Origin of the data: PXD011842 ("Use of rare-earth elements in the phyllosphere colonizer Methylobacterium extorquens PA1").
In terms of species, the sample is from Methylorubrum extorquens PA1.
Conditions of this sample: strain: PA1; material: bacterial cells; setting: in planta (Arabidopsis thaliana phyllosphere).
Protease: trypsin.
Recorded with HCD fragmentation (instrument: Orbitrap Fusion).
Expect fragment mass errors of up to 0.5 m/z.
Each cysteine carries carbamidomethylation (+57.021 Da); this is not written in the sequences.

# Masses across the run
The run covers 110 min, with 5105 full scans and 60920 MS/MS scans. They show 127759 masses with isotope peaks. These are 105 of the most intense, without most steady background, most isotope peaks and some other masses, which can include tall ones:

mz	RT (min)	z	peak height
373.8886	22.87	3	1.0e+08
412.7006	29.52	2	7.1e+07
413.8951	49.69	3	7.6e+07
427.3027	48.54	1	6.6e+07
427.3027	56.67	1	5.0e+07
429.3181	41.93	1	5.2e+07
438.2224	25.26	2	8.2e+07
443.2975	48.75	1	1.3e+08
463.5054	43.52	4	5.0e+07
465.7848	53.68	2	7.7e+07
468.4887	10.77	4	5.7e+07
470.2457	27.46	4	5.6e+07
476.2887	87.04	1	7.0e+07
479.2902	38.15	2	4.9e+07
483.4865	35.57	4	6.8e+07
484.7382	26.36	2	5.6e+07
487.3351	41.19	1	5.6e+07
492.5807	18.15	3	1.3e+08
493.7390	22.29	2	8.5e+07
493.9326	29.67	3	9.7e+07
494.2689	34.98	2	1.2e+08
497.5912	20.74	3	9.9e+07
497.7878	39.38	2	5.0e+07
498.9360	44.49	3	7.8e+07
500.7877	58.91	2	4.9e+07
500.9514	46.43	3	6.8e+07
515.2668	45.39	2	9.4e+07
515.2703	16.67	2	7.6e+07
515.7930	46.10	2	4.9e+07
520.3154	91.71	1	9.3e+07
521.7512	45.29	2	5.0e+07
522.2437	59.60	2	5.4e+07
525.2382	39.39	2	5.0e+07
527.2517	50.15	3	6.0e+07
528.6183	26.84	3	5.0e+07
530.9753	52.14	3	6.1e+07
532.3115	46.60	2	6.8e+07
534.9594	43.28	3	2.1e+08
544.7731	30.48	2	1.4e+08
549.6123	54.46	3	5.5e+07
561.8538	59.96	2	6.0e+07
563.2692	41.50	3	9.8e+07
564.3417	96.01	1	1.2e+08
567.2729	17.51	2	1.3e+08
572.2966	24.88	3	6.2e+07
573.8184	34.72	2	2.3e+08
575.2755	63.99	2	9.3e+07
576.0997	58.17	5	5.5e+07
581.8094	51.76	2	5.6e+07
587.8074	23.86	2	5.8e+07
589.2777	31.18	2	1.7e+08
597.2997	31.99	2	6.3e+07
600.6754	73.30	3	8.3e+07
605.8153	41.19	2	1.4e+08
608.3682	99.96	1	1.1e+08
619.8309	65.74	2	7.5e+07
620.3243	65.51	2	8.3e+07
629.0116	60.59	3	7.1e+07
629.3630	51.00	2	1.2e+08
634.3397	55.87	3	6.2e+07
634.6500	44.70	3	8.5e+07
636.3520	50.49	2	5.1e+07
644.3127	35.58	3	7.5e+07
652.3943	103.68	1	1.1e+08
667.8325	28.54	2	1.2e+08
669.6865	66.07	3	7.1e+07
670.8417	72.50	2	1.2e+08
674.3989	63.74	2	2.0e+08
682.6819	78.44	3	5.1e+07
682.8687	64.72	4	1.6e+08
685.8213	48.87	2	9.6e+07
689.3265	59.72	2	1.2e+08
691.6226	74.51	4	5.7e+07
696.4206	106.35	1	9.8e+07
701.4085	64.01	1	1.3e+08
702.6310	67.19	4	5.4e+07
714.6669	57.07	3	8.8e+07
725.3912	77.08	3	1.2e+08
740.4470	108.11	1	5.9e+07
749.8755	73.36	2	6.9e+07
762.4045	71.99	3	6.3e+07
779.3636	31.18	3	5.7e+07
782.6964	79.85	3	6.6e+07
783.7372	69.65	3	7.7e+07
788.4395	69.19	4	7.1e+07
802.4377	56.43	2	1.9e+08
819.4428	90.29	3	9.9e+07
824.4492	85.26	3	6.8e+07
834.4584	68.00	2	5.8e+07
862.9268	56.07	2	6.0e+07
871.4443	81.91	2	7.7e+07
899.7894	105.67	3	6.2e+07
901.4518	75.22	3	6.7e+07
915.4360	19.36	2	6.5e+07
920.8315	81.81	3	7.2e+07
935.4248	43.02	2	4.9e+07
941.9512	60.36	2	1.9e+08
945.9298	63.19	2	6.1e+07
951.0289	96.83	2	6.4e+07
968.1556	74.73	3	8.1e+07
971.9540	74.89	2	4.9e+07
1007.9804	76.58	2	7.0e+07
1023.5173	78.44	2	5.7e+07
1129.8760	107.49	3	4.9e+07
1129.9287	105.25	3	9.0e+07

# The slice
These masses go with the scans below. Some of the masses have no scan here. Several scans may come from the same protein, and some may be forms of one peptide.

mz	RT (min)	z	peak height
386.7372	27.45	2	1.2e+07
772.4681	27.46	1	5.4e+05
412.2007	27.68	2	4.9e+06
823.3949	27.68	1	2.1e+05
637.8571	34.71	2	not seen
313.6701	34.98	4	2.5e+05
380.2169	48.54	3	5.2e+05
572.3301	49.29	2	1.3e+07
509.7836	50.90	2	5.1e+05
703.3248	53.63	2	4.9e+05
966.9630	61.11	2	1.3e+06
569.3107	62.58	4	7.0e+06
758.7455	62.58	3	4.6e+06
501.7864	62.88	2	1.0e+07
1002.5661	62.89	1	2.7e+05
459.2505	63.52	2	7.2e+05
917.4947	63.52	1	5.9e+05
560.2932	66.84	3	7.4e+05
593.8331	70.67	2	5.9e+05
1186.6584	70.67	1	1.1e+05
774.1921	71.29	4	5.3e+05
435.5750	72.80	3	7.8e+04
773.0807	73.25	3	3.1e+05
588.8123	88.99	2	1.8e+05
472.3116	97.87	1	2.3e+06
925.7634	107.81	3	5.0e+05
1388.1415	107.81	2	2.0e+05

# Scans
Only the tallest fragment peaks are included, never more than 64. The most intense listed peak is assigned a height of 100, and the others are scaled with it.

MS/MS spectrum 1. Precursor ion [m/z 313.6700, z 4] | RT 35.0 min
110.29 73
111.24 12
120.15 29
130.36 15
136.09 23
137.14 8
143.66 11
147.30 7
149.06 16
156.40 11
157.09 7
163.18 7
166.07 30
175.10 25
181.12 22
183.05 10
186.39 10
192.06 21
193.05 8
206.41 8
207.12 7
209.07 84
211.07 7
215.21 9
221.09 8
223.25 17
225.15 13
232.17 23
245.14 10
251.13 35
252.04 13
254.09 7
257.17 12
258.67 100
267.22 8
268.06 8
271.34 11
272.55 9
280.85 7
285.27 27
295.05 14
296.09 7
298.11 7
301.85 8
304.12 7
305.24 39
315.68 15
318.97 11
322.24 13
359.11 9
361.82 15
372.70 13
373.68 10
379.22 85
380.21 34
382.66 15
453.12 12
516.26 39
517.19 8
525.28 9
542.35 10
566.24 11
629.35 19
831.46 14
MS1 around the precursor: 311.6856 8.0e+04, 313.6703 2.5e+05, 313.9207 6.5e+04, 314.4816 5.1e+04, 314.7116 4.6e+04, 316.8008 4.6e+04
Top hit: VAHISDLHFGR
Reliability: 0.99
Also possible: nothing close
Protein: Metallophosphoesterase (KEC54_25465, A0AAX3WGL6, Methylorubrum extorquens)
Ion assignments:
120.15 imm F
157.09 y1-18
175.10 y1
232.17 y2
258.67 y4^2
372.70 y6^2
379.22 y3
516.26 y4
517.19 y4 isotope
629.35 y5
831.46 y7

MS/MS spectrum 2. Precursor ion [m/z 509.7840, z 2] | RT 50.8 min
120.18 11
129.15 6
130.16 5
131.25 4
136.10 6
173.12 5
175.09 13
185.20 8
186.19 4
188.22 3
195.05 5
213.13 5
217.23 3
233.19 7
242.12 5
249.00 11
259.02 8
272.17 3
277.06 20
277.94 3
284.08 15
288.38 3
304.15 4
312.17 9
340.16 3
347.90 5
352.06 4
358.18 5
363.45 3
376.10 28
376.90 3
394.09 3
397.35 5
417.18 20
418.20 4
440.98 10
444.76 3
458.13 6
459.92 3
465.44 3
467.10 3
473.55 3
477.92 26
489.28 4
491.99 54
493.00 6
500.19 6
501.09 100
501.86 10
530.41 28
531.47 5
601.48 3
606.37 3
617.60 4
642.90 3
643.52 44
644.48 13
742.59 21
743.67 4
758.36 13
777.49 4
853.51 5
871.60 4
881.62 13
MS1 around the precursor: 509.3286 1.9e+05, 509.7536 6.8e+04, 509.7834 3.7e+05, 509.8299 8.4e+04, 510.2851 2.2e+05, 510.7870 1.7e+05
Top hit: M[Oxidation]EVILLER
Reliability: 0.99
Also possible: nothing close
Protein: Large ribosomal subunit protein bL9 (rplI, A9W8G1, Methylorubrum extorquens)
Ion assignments:
175.09 y1
249.00 a2
259.02 b2-18
277.06 b2
304.15 y2
358.18 b3-18
376.10 b3
376.90 b3 isotope
417.18 y3
418.20 y3 isotope
489.28 b4
501.09 precursor-18^2
530.41 y4
531.47 y4 isotope
643.52 y5
644.48 y5 isotope
742.59 y6
743.67 y6 isotope
853.51 y7-18
871.60 y7

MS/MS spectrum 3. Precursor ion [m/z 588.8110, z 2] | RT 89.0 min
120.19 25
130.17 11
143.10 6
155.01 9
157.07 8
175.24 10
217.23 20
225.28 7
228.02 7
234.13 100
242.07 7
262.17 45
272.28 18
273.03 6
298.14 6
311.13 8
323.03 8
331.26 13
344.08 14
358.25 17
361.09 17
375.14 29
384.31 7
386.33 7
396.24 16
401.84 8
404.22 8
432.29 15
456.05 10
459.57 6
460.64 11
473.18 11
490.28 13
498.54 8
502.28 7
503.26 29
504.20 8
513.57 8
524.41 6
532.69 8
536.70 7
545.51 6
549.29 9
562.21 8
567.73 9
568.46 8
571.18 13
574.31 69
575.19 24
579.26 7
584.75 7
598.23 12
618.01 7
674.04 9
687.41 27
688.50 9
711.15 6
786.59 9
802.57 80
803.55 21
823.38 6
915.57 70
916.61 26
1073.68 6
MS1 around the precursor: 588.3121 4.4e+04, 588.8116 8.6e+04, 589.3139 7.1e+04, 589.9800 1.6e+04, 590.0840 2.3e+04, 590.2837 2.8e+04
Top hit: NFLDIAAAWR
Reliability: 0.99
Also possible: nothing close
Protein: Aminodeoxychorismate/anthranilate synthase component II (KEC54_26710, A0AAX3WH25, Methylorubrum extorquens)
Ion assignments:
120.19 imm F
157.07 y1-18
175.24 y1
234.13 a2
262.17 b2
358.25 b3-17
361.09 y2
375.14 b3
401.84 y7^2
432.29 y3
473.18 b4-17
490.28 b4
503.26 y4
504.20 y4 isotope
574.31 y5
575.19 y5 isotope
687.41 y6
688.50 y6 isotope
802.57 y7
803.55 y7 isotope
915.57 y8
916.61 y8 isotope

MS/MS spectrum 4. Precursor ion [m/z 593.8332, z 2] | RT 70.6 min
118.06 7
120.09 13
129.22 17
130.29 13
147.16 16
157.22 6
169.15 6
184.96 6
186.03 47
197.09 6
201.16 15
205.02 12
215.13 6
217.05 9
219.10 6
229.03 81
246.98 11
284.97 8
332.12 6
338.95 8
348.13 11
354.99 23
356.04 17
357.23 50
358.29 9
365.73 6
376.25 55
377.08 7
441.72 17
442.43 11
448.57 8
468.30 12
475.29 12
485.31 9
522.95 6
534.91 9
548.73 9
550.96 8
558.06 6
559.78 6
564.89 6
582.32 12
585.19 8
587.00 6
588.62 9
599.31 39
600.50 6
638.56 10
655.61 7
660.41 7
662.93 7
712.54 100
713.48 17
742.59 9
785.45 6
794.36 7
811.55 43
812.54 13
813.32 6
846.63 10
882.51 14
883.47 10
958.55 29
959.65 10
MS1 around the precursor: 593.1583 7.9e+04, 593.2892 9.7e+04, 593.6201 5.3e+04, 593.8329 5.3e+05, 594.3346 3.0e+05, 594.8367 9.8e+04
Top hit: [Carbamyl]-GQFVLNQPIK
Reliability: 0.85
Also possible: none of these (0.15)
Protein: Large ribosomal subunit protein bL9 (rplI, A9W8G1, Methylorubrum extorquens)
Ion assignments:
120.09 imm F
129.22 y1-18
147.16 y1
201.16 a2
229.03 b2
348.13 a3
357.23 y3
376.25 b3
377.08 b3 isotope
468.30 y4-17
475.29 b4
485.31 y4
582.32 y5-17
599.31 y5
600.50 y5 isotope
712.54 y6
713.48 y6 isotope
811.55 y7
958.55 y8
959.65 y8 isotope

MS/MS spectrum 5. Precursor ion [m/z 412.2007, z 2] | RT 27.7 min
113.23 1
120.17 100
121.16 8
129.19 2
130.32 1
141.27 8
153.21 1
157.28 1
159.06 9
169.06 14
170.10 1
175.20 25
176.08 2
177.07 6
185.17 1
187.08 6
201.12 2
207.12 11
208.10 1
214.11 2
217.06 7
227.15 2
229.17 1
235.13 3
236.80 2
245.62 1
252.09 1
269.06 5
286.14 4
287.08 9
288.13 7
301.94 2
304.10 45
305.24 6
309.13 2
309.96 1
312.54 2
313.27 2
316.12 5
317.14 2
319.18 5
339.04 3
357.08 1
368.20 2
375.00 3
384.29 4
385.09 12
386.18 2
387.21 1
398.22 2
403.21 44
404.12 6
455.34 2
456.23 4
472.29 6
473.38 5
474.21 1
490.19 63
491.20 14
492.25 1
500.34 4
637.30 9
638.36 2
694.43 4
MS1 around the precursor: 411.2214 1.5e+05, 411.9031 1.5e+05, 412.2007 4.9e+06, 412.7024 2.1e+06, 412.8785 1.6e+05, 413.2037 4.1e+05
Top hit: EGFSVER
Reliability: 0.99
Also possible: nothing close
Protein: Large ribosomal subunit protein bL9 (rplI, A9W8G1, Methylorubrum extorquens)
Ion assignments:
120.17 imm F
159.06 a2
169.06 b2-18
175.20 y1
187.08 b2
286.14 y2-18
287.08 y2-17
304.10 y2
316.12 b3-18
319.18 y5^2
472.29 y4-18
490.19 y4
491.20 y4 isotope
637.30 y5
638.36 y5 isotope
694.43 y6

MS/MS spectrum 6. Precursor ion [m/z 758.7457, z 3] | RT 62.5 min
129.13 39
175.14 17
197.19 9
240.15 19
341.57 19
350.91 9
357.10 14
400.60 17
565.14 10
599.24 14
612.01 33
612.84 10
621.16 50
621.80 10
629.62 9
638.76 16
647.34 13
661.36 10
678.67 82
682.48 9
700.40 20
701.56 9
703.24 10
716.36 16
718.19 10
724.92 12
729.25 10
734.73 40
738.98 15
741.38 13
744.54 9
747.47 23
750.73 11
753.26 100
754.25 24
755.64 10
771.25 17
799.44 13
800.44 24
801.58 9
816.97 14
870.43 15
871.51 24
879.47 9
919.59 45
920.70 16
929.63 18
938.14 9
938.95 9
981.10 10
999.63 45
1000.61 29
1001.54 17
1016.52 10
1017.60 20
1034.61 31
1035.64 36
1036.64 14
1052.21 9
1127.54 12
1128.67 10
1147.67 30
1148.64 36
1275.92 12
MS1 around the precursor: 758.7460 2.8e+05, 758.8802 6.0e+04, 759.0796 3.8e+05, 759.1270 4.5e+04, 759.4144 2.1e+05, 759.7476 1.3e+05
Top hit: RNEAQTVAEKLDGQSFVLIR
Reliability: 0.99
Also possible: nothing close
Protein: Large ribosomal subunit protein bL9 (rplI, A9W8G1, Methylorubrum extorquens)
Ion assignments:
129.13 a1
175.14 y1
350.91 b6^2
599.24 b5
612.01 b11-18^2
621.16 b11^2
638.76 y11^2
647.34 y5
678.67 b12^2
700.40 b6
701.56 b6 isotope
703.24 y12^2
771.25 b14^2
799.44 b7
870.43 b8
919.59 y8
920.70 y8 isotope
938.14 y17^2
999.63 b9
1000.61 b9 isotope
1017.60 y9-17
1034.61 y9
1127.54 b10
1128.67 b10 isotope
1147.67 y10
1275.92 y11

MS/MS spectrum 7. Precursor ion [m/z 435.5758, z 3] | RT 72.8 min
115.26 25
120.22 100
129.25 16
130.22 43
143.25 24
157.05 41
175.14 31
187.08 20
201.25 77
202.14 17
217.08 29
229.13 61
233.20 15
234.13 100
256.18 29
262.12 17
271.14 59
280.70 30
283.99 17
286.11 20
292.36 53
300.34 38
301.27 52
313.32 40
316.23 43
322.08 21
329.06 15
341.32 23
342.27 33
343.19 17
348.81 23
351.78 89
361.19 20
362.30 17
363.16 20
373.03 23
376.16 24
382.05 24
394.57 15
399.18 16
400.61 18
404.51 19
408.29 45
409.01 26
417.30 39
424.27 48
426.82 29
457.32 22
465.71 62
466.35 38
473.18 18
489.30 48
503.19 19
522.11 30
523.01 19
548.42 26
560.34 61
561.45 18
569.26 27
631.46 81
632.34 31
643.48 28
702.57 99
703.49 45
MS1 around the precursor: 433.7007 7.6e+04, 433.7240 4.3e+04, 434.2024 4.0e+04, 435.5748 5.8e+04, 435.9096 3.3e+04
Compared with scan 3, the neutral mass is about 128.10 Da heavier. Recurring here: scan 3's b2. Shifted by that mass, divided by the ion's charge: that scan's y2 to 489.30 (y3 here), y3 to 560.34 (y4 here), y4 to 631.46 (y5 here), y5 to 702.57 (y6 here), y7^2 to 465.71 (y8^2 here).
Top hit: NFLDIAAAWRK
Reliability: 0.99
Also possible: nothing close
Protein: Aminodeoxychorismate/anthranilate synthase component II (KEC54_26710, A0AAX3WH25, Methylorubrum extorquens)
Ion assignments:
120.22 imm F
234.13 a2
262.12 b2
316.23 y5^2
348.81 y9^3
351.78 y6^2
408.29 y7^2
465.71 y8^2
489.30 y3
560.34 y4
561.45 y4 isotope
631.46 y5
632.34 y5 isotope
702.57 y6
703.49 y6 isotope

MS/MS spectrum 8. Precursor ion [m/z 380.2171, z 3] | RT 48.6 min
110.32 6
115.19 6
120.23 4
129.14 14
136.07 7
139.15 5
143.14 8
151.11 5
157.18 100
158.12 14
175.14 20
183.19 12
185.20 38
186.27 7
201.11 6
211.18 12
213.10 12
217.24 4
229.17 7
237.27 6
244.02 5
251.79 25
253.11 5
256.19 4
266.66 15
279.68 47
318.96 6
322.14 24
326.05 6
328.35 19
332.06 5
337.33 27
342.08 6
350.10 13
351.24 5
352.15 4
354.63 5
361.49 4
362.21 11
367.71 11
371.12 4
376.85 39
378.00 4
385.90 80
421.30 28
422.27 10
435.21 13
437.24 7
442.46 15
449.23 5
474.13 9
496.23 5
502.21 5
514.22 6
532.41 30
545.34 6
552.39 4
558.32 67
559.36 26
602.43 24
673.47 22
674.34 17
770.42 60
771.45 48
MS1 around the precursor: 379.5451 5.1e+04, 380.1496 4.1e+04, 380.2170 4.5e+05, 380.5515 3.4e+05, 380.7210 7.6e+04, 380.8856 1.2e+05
Top hit: LAALPDHVFR
Reliability: 0.99
Also possible: nothing close
Protein: Metallophosphoesterase (KEC54_25465, A0AAX3WGL6, Methylorubrum extorquens)
Ion assignments:
120.23 imm F
157.18 a2 or y1-18
175.14 y1
185.20 b2
211.18 y3^2
256.19 b3
279.68 y4^2
322.14 y2
328.35 y5-18^2
337.33 y5^2
376.85 y6-18^2
385.90 y6^2
421.30 y3
422.27 y3 isotope
442.46 y7^2
558.32 y4
559.36 y4 isotope
673.47 y5
770.42 y6

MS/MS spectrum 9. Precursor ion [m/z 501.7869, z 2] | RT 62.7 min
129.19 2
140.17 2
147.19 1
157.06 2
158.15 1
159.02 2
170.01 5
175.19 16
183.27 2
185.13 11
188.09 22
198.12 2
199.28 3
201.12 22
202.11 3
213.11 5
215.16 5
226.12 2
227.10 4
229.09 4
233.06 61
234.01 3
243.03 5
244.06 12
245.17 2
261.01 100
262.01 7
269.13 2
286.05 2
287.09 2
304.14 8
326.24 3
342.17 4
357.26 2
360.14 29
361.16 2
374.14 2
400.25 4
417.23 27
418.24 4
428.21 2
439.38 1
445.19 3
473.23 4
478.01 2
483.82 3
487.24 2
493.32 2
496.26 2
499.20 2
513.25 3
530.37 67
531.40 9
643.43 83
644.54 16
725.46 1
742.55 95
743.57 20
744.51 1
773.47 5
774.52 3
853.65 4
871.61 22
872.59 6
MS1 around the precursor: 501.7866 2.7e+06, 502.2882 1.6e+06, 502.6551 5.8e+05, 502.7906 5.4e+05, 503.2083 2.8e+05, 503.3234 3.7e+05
Against scan 2, this peptide measures about 15.99 Da lighter. Shared peaks include scan 2's y1, y2, y3, y4, y5, y6 and y7. Shifted by that mass: that scan's b2 to 261.01, b3 to 360.14, b4 to 473.23.
Top hit: MEVILLER
Reliability: 0.99
Also possible: nothing close
Protein: Large ribosomal subunit protein bL9 (rplI, A9W8G1, Methylorubrum extorquens)
Ion assignments:
157.06 y1-18
175.19 y1
233.06 a2
243.03 b2-18
244.06 b2-17
261.01 b2
287.09 y2-17
304.14 y2
342.17 b3-18
360.14 b3
361.16 b3 isotope
400.25 y3-17
417.23 y3
418.24 y3 isotope
473.23 b4
513.25 y4-17
530.37 y4
531.40 y4 isotope
643.43 y5
644.54 y5 isotope
742.55 y6
743.57 y6 isotope
871.61 y7
872.59 y7 isotope

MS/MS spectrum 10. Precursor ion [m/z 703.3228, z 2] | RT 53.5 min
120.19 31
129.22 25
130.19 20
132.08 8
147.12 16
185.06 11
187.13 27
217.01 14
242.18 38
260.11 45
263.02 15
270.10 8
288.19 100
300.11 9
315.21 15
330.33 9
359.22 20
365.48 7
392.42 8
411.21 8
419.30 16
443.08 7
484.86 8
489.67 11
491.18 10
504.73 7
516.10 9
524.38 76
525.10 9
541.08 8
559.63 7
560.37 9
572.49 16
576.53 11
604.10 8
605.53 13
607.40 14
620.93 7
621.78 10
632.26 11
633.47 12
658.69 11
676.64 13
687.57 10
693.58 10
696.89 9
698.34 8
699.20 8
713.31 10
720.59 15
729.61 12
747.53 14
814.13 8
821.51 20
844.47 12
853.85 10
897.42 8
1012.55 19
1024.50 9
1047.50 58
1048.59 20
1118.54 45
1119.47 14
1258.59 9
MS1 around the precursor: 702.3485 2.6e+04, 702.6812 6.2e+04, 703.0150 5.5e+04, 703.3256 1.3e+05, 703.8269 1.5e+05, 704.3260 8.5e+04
Top hit: TWAPETDWSQGK
Reliability: 0.99
Also possible: nothing close
Protein: Metallophosphoesterase (KEC54_25465, A0AAX3WGL6, Methylorubrum extorquens)
Ion assignments:
129.22 y1-18
147.12 y1
187.13 y2-17
260.11 a2
270.10 b2-18
288.19 b2
315.21 y3-17
359.22 b3
411.21 y7^2
419.30 y4
524.38 y9^2
559.63 y10^2
821.51 y7
1047.50 y9
1048.59 y9 isotope
1118.54 y10
1119.47 y10 isotope

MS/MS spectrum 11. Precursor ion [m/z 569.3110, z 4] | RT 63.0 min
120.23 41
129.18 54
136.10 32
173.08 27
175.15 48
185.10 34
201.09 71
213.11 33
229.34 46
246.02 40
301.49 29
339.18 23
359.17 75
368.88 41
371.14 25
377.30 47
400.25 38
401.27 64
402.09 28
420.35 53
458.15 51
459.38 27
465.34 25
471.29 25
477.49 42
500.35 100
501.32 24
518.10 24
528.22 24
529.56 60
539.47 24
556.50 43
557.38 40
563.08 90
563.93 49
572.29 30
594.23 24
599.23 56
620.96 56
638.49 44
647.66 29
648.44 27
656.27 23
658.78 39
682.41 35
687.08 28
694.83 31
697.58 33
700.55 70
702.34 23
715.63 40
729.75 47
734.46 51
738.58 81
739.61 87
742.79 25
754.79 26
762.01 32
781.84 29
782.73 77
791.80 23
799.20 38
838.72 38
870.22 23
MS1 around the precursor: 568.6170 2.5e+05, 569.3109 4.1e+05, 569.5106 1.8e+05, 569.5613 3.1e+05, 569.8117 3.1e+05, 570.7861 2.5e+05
Same neutral mass as scan 6, in a different charge state. The peaks in common include that scan's b5, b11^2, y1 and y11^2.
Top hit: RNEAQTVAEKLDGQSFVLIR
Reliability: 0.99
Also possible: nothing close
Protein: Large ribosomal subunit protein bL9 (rplI, A9W8G1, Methylorubrum extorquens)
Ion assignments:
129.18 a1
136.10 b2^2
175.15 y1
400.25 b3 or b7^2
401.27 y3
471.29 b4
500.35 y4
501.32 y4 isotope
599.23 b5
620.96 b11^2
638.49 y11^2
734.46 y6
738.58 y13^2
838.72 y15^2

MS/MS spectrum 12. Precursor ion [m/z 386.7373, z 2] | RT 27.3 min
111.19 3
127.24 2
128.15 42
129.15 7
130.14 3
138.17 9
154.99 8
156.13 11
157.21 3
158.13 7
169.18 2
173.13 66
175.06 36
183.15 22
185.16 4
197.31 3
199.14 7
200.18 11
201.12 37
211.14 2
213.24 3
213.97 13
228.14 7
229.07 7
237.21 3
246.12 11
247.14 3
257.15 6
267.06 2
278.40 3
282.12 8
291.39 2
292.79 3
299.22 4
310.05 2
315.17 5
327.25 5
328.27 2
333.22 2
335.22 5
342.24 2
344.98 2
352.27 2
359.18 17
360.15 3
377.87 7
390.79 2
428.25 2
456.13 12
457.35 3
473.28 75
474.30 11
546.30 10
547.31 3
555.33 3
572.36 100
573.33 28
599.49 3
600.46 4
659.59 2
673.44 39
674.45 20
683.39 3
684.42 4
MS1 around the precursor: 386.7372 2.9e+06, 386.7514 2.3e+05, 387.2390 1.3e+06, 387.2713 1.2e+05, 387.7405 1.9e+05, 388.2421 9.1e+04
Top hit: VTVNIAR
Reliability: 0.99
Also possible: nothing close
Protein: Large ribosomal subunit protein bL9 (rplI, A9W8G1, Methylorubrum extorquens)
Ion assignments:
158.13 y1-17
173.13 a2
175.06 y1
183.15 b2-18
201.12 b2
228.14 y2-18
246.12 y2
282.12 b3-18
342.24 y3-17
359.18 y3
360.15 y3 isotope
473.28 y4
474.30 y4 isotope
555.33 y5-17
572.36 y5
573.33 y5 isotope
673.44 y6
674.45 y6 isotope

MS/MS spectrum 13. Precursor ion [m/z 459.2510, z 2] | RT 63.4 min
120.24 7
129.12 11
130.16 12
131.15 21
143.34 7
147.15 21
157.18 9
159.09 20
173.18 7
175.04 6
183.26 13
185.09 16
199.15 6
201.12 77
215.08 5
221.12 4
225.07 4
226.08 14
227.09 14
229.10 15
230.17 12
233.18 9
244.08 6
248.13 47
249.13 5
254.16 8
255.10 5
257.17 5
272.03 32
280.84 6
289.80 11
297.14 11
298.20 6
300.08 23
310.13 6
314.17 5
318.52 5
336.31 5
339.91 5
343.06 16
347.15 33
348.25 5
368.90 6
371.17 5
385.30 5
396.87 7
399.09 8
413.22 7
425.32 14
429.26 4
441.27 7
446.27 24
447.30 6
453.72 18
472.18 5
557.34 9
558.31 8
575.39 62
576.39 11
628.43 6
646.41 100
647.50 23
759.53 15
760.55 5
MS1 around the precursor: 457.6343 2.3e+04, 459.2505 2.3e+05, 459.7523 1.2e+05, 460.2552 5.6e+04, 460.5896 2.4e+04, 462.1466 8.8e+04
Top hit: [Carbamyl]-DLAEVVTK
Reliability: 0.85
Also possible: none of these (0.15)
Protein: Large ribosomal subunit protein bL9 (rplI, A9W8G1, Methylorubrum extorquens)
Ion assignments:
129.12 y1-18
130.16 y1-17
131.15 a1
147.15 y1
159.09 b1
244.08 a2
248.13 y2
254.16 b2-18
272.03 b2
343.06 b3
347.15 y3
429.26 y4-17
446.27 y4
447.30 y4 isotope
472.18 b4
557.34 y5-18
575.39 y5
576.39 y5 isotope
628.43 y6-18
646.41 y6
647.50 y6 isotope
759.53 y7
760.55 y7 isotope

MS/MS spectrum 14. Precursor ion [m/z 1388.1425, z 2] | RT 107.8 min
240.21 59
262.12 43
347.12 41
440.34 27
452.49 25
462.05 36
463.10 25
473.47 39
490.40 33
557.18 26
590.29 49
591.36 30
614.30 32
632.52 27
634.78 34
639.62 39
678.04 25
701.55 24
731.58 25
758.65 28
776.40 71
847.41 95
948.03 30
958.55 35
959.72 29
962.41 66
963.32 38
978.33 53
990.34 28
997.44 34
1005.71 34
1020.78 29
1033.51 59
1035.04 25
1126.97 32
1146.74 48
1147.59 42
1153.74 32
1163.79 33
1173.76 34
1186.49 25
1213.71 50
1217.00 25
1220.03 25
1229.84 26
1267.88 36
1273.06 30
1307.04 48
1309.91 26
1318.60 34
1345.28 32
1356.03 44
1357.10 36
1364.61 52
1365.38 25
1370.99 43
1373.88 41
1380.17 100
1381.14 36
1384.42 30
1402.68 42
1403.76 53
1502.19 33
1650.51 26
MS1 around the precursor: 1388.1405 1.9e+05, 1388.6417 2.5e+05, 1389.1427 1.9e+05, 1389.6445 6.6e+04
Top hit: EQFNLDDLGLEVGQALADAGEGADDRG
Reliability: 0.90
Also possible: nothing close
Protein: Large ribosomal subunit protein bL9 (rplI, A9W8G1, Methylorubrum extorquens)
Ion assignments:
240.21 b2-18
347.12 y3
590.29 y6
614.30 b5-18
632.52 b5
776.40 y8
847.41 y9
962.41 y10
963.32 y10 isotope
1033.51 y11
1146.74 y12
1147.59 y12 isotope
1186.49 y24^2
1402.68 y15

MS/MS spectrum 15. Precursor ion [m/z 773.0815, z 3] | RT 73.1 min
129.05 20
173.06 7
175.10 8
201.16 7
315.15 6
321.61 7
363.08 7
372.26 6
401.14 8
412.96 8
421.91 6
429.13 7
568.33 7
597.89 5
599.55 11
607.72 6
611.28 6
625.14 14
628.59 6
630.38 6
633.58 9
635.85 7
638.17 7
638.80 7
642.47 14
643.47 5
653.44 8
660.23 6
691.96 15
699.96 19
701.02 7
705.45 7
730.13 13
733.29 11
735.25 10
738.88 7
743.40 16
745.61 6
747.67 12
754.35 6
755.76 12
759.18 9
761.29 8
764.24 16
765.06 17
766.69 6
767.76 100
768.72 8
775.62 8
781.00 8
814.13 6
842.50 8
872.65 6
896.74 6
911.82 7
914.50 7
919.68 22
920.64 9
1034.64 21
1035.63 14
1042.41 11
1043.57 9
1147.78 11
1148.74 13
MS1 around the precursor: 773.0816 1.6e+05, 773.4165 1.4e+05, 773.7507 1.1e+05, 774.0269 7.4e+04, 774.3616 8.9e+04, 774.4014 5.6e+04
Top hit: [Carbamyl]-RNEAQTVAEKLDGQSFVLIR
Reliability: 0.35
Also possible: none of these (0.65)
Protein: Large ribosomal subunit protein bL9 (rplI, A9W8G1, Methylorubrum extorquens), if the peptide is right
Ion assignments:
175.10 y1
372.26 b6^2
421.91 b7^2
633.58 b11-18^2
642.47 b5 or b11^2
699.96 b12^2
743.40 b6
842.50 b7
919.68 y8
920.64 y8 isotope
1034.64 y9
1035.63 y9 isotope
1147.78 y10

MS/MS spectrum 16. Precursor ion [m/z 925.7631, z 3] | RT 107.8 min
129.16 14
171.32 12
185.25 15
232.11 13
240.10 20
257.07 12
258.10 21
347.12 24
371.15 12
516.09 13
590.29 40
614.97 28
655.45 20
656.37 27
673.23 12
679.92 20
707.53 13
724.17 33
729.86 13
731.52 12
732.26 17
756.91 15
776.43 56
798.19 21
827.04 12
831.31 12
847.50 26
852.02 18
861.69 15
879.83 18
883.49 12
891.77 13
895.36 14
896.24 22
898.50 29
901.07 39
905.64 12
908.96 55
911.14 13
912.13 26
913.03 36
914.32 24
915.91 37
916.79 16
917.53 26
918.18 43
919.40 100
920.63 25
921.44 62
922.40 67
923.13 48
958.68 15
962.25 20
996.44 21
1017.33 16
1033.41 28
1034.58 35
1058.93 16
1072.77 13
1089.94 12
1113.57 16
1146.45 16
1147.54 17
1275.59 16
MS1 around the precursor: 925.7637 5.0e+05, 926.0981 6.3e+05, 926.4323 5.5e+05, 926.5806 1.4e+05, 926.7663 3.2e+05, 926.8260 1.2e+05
Same neutral mass as scan 14, at another charge and at about the same time. Recurring here: that scan's y3, y6, y8, y9, y10, y11 and y12.
Top hit: EQFNLDDLGLEVGQALADAGEGADDRG
Reliability: 0.90
Also possible: nothing close
Protein: Large ribosomal subunit protein bL9 (rplI, A9W8G1, Methylorubrum extorquens)
Ion assignments:
232.11 y2
240.10 b2-18
258.10 b2
347.12 y3
590.29 y6
673.23 y14^2
776.43 y8
847.50 y9
898.50 b17-18^2
901.07 y19^2
962.25 y10
1033.41 y11
1072.77 y22^2
1146.45 y12

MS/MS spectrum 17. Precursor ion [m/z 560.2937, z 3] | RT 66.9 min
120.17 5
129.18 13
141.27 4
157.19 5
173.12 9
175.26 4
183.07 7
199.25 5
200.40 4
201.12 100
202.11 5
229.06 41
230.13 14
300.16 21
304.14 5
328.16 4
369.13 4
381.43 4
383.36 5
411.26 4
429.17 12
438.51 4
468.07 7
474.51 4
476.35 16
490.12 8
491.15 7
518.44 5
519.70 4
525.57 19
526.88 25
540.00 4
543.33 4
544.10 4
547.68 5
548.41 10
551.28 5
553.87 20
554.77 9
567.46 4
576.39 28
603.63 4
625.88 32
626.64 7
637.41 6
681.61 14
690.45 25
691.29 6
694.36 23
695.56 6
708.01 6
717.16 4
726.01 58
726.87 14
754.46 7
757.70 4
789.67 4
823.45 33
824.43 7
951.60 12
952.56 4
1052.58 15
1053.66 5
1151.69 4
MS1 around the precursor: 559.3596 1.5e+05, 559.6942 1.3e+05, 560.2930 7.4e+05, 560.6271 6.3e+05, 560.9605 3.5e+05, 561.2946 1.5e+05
Compared with scan 5, the neutral mass is about 855.47 Da heavier. The peaks in common include scan 5's y1, y2, y5 and y6.
Top hit: DLAEVVTKEGFSVER
Reliability: 0.99
Also possible: nothing close
Protein: Large ribosomal subunit protein bL9 (rplI, A9W8G1, Methylorubrum extorquens)
Ion assignments:
120.17 imm F
157.19 y1-18
175.26 y1
201.12 a2
229.06 b2
300.16 b3
304.14 y2
411.26 b4-18
429.17 b4
476.35 y8^2
526.88 y9^2
576.39 y10^2
625.88 y11^2
637.41 y5
681.61 y12-18^2
690.45 y12^2
694.36 y6
695.56 y6 isotope
726.01 y13^2
823.45 y7
824.43 y7 isotope
951.60 y8
952.56 y8 isotope
1052.58 y9
1053.66 y9 isotope
1151.69 y10

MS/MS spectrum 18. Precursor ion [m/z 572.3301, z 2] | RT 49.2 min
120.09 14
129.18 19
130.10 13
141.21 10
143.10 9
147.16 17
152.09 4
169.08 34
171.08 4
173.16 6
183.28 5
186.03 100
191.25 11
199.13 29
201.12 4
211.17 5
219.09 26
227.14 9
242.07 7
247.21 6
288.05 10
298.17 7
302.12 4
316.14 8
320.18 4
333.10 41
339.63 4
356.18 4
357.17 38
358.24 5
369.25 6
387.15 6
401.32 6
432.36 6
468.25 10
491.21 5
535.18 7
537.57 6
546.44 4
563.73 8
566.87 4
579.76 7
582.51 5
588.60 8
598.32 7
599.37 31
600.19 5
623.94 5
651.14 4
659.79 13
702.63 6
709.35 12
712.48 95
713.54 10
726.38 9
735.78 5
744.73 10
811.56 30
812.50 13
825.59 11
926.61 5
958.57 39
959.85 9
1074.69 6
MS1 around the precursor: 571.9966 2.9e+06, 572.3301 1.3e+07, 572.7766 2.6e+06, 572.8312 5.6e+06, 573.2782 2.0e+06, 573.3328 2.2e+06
Against scan 4, this peptide measures about 43.01 Da lighter. The peaks in common include that scan's y1, y3, y5, y6, y7 and y8. Shifted by that mass: scan 4's b2 to 186.03, b3 to 333.10, b4 to 432.36.
Top hit: GQFVLNQPIK
Reliability: 0.99
Also possible: nothing close
Protein: Large ribosomal subunit protein bL9 (rplI, A9W8G1, Methylorubrum extorquens)
Ion assignments:
120.09 imm F
129.18 y1-18
147.16 y1
169.08 b2-17
186.03 b2
316.14 b3-17
333.10 b3
357.17 y3
358.24 y3 isotope
432.36 b4
468.25 y4-17
599.37 y5
600.19 y5 isotope
712.48 y6
713.54 y6 isotope
811.56 y7
812.50 y7 isotope
958.57 y8

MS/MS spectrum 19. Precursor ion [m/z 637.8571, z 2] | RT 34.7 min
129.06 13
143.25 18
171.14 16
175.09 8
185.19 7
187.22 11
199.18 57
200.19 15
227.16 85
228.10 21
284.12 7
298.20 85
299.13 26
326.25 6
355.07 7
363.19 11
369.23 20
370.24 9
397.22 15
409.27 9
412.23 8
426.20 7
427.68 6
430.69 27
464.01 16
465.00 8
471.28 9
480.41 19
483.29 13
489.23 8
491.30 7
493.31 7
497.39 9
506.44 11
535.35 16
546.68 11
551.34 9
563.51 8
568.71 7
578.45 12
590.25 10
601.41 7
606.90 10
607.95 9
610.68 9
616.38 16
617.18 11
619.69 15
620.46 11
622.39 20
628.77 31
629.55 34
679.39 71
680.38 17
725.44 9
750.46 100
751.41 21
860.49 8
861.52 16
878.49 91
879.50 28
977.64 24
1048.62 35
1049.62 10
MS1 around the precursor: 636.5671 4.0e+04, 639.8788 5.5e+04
Top hit: LLAVQAGSATSTR
Reliability: 0.99
Also possible: nothing close
Protein: Metallophosphoesterase (KEC54_25465, A0AAX3WGL6, Methylorubrum extorquens)
Ion assignments:
175.09 y1
199.18 a2
227.16 b2
298.20 b3
363.19 y3
397.22 b4
489.23 y10^2
497.39 a5
535.35 y5
578.45 b6-18
622.39 y6
628.77 precursor-18^2
679.39 y7
680.38 y7 isotope
750.46 y8
751.41 y8 isotope
860.49 y9-18
878.49 y9
879.50 y9 isotope
977.64 y10
1048.62 y11
1049.62 y11 isotope

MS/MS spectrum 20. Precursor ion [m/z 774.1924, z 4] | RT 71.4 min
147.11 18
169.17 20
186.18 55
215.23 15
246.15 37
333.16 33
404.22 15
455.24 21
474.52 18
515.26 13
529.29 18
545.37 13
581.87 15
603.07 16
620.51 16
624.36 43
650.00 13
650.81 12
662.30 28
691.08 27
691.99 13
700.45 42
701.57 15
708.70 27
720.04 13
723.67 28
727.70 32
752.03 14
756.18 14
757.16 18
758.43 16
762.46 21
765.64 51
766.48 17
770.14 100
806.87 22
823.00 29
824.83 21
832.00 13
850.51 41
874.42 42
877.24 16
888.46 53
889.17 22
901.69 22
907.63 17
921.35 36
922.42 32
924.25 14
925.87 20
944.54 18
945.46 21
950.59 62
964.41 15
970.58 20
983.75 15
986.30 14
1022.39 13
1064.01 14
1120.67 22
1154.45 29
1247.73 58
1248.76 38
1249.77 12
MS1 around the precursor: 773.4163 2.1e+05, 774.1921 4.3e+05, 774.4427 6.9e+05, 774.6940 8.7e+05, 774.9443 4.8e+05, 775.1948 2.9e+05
Against scan 18, this peptide measures about 1950.09 Da heavier. Shared peaks include that scan's b2, b3 and y1.
Top hit: GQFVLNQPIKTLGLHTVPVTLHPEVEVK
Reliability: 0.99
Also possible: nothing close
Protein: Large ribosomal subunit protein bL9 (rplI, A9W8G1, Methylorubrum extorquens)
Ion assignments:
147.11 y1
169.17 b2-17
186.18 b2
246.15 y2
333.16 b3
404.22 a4
529.29 y14^3
545.37 b5
624.36 y11^2
700.45 y6
701.57 y6 isotope
850.51 y23^3
874.42 b16^2 or b24^3
888.46 y24^3
921.35 y25^3
924.25 b17^2
950.59 y8
970.58 y26^3
1022.39 b19^2
1154.45 y21^2
1247.73 y11
1248.76 y11 isotope

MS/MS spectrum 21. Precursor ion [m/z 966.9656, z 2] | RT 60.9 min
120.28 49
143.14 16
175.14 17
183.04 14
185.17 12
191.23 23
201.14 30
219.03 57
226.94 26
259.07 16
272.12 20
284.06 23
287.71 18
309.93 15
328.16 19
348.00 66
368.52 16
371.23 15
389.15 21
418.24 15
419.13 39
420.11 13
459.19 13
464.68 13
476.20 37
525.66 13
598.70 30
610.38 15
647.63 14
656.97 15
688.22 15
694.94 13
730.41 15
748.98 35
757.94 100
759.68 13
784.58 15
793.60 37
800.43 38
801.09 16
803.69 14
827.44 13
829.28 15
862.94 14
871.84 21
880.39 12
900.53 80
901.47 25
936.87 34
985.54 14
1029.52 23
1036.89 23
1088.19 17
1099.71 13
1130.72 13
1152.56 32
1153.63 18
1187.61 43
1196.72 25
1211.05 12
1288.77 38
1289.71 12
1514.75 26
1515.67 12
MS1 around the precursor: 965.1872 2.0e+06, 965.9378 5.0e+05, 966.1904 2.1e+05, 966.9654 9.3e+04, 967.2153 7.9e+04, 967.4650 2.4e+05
Top hit: FAEAPETGTEPDLVSVDR
Reliability: 0.99
Also possible: nothing close
Protein: Metallophosphoesterase (KEC54_25465, A0AAX3WGL6, Methylorubrum extorquens)
Ion assignments:
175.14 y1
191.23 a2
201.14 b2-18
219.03 b2
272.12 y2-18
348.00 b3
371.23 y3-18
389.15 y3
419.13 b4
420.11 b4 isotope
459.19 y4-17
476.20 y4
748.98 y14-18^2
757.94 y14^2
784.58 y15-18^2
793.60 y15^2
900.53 y8
901.47 y8 isotope
1029.52 y9
1130.72 y10
1187.61 y11
1288.77 y12
1289.71 y12 isotope
1514.75 y14
1515.67 y14 isotope

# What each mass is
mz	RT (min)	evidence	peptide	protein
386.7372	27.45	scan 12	VTVNIAR	rplI
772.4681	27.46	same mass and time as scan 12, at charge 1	VTVNIAR	rplI
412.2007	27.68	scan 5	EGFSVER	rplI
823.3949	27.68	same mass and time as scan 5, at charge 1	EGFSVER	rplI
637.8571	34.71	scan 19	LLAVQAGSATSTR	Metallophosphoesterase (A0AAX3WGL6)
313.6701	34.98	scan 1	VAHISDLHFGR	Metallophosphoesterase (A0AAX3WGL6)
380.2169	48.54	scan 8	LAALPDHVFR	Metallophosphoesterase (A0AAX3WGL6)
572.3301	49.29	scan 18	GQFVLNQPIK	rplI
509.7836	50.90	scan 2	M[Oxidation]EVILLER	rplI
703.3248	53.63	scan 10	TWAPETDWSQGK	Metallophosphoesterase (A0AAX3WGL6)
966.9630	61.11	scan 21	FAEAPETGTEPDLVSVDR	Metallophosphoesterase (A0AAX3WGL6)
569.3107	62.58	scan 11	RNEAQTVAEKLDGQSFVLIR	rplI
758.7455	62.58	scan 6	RNEAQTVAEKLDGQSFVLIR	rplI
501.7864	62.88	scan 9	MEVILLER	rplI
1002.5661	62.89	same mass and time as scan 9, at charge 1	MEVILLER	rplI
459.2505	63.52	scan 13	[Carbamyl]-DLAEVVTK	rplI
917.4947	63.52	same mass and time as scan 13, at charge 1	[Carbamyl]-DLAEVVTK	rplI
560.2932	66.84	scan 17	DLAEVVTKEGFSVER	rplI
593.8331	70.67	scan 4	[Carbamyl]-GQFVLNQPIK	rplI
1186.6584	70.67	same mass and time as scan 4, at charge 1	[Carbamyl]-GQFVLNQPIK	rplI
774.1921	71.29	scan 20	GQFVLNQPIKTLGLHTVPVTLHPEVEVK	rplI
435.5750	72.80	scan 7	NFLDIAAAWRK	Aminodeoxychorismate/anthranilate synthase component II (A0AAX3WH25)
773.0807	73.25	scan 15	[Carbamyl]-RNEAQTVAEKLDGQSFVLIR (only a guess)	rplI, if the peptide is right
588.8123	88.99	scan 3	NFLDIAAAWR	Aminodeoxychorismate/anthranilate synthase component II (A0AAX3WH25)
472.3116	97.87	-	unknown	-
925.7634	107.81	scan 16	EQFNLDDLGLEVGQALADAGEGADDRG	rplI
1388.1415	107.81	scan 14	EQFNLDDLGLEVGQALADAGEGADDRG	rplI

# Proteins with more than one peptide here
- Scans 1, 8, 10, 19 and 21: 5 peptides of Metallophosphoesterase (KEC54_25465, A0AAX3WGL6, Methylorubrum extorquens). These scans cover residues 4-14, 116-127, 140-149, 199-216 and 226-238 of its 294 residues.
- Scans 2, 4, 5, 6, 9, 11, 12, 13, 14, 16, 17, 18 and 20: 9 peptides of Large ribosomal subunit protein bL9 (rplI, A9W8G1, Methylorubrum extorquens). These scans cover residues 1-8, 62-81, 97-146 and 164-190 of its 190 residues. Scan 15 may belong here too.
- Scans 3 and 7: 2 peptides of Aminodeoxychorismate/anthranilate synthase component II (KEC54_26710, A0AAX3WH25, Methylorubrum extorquens). These scans cover residues 184-194 of its 200 residues.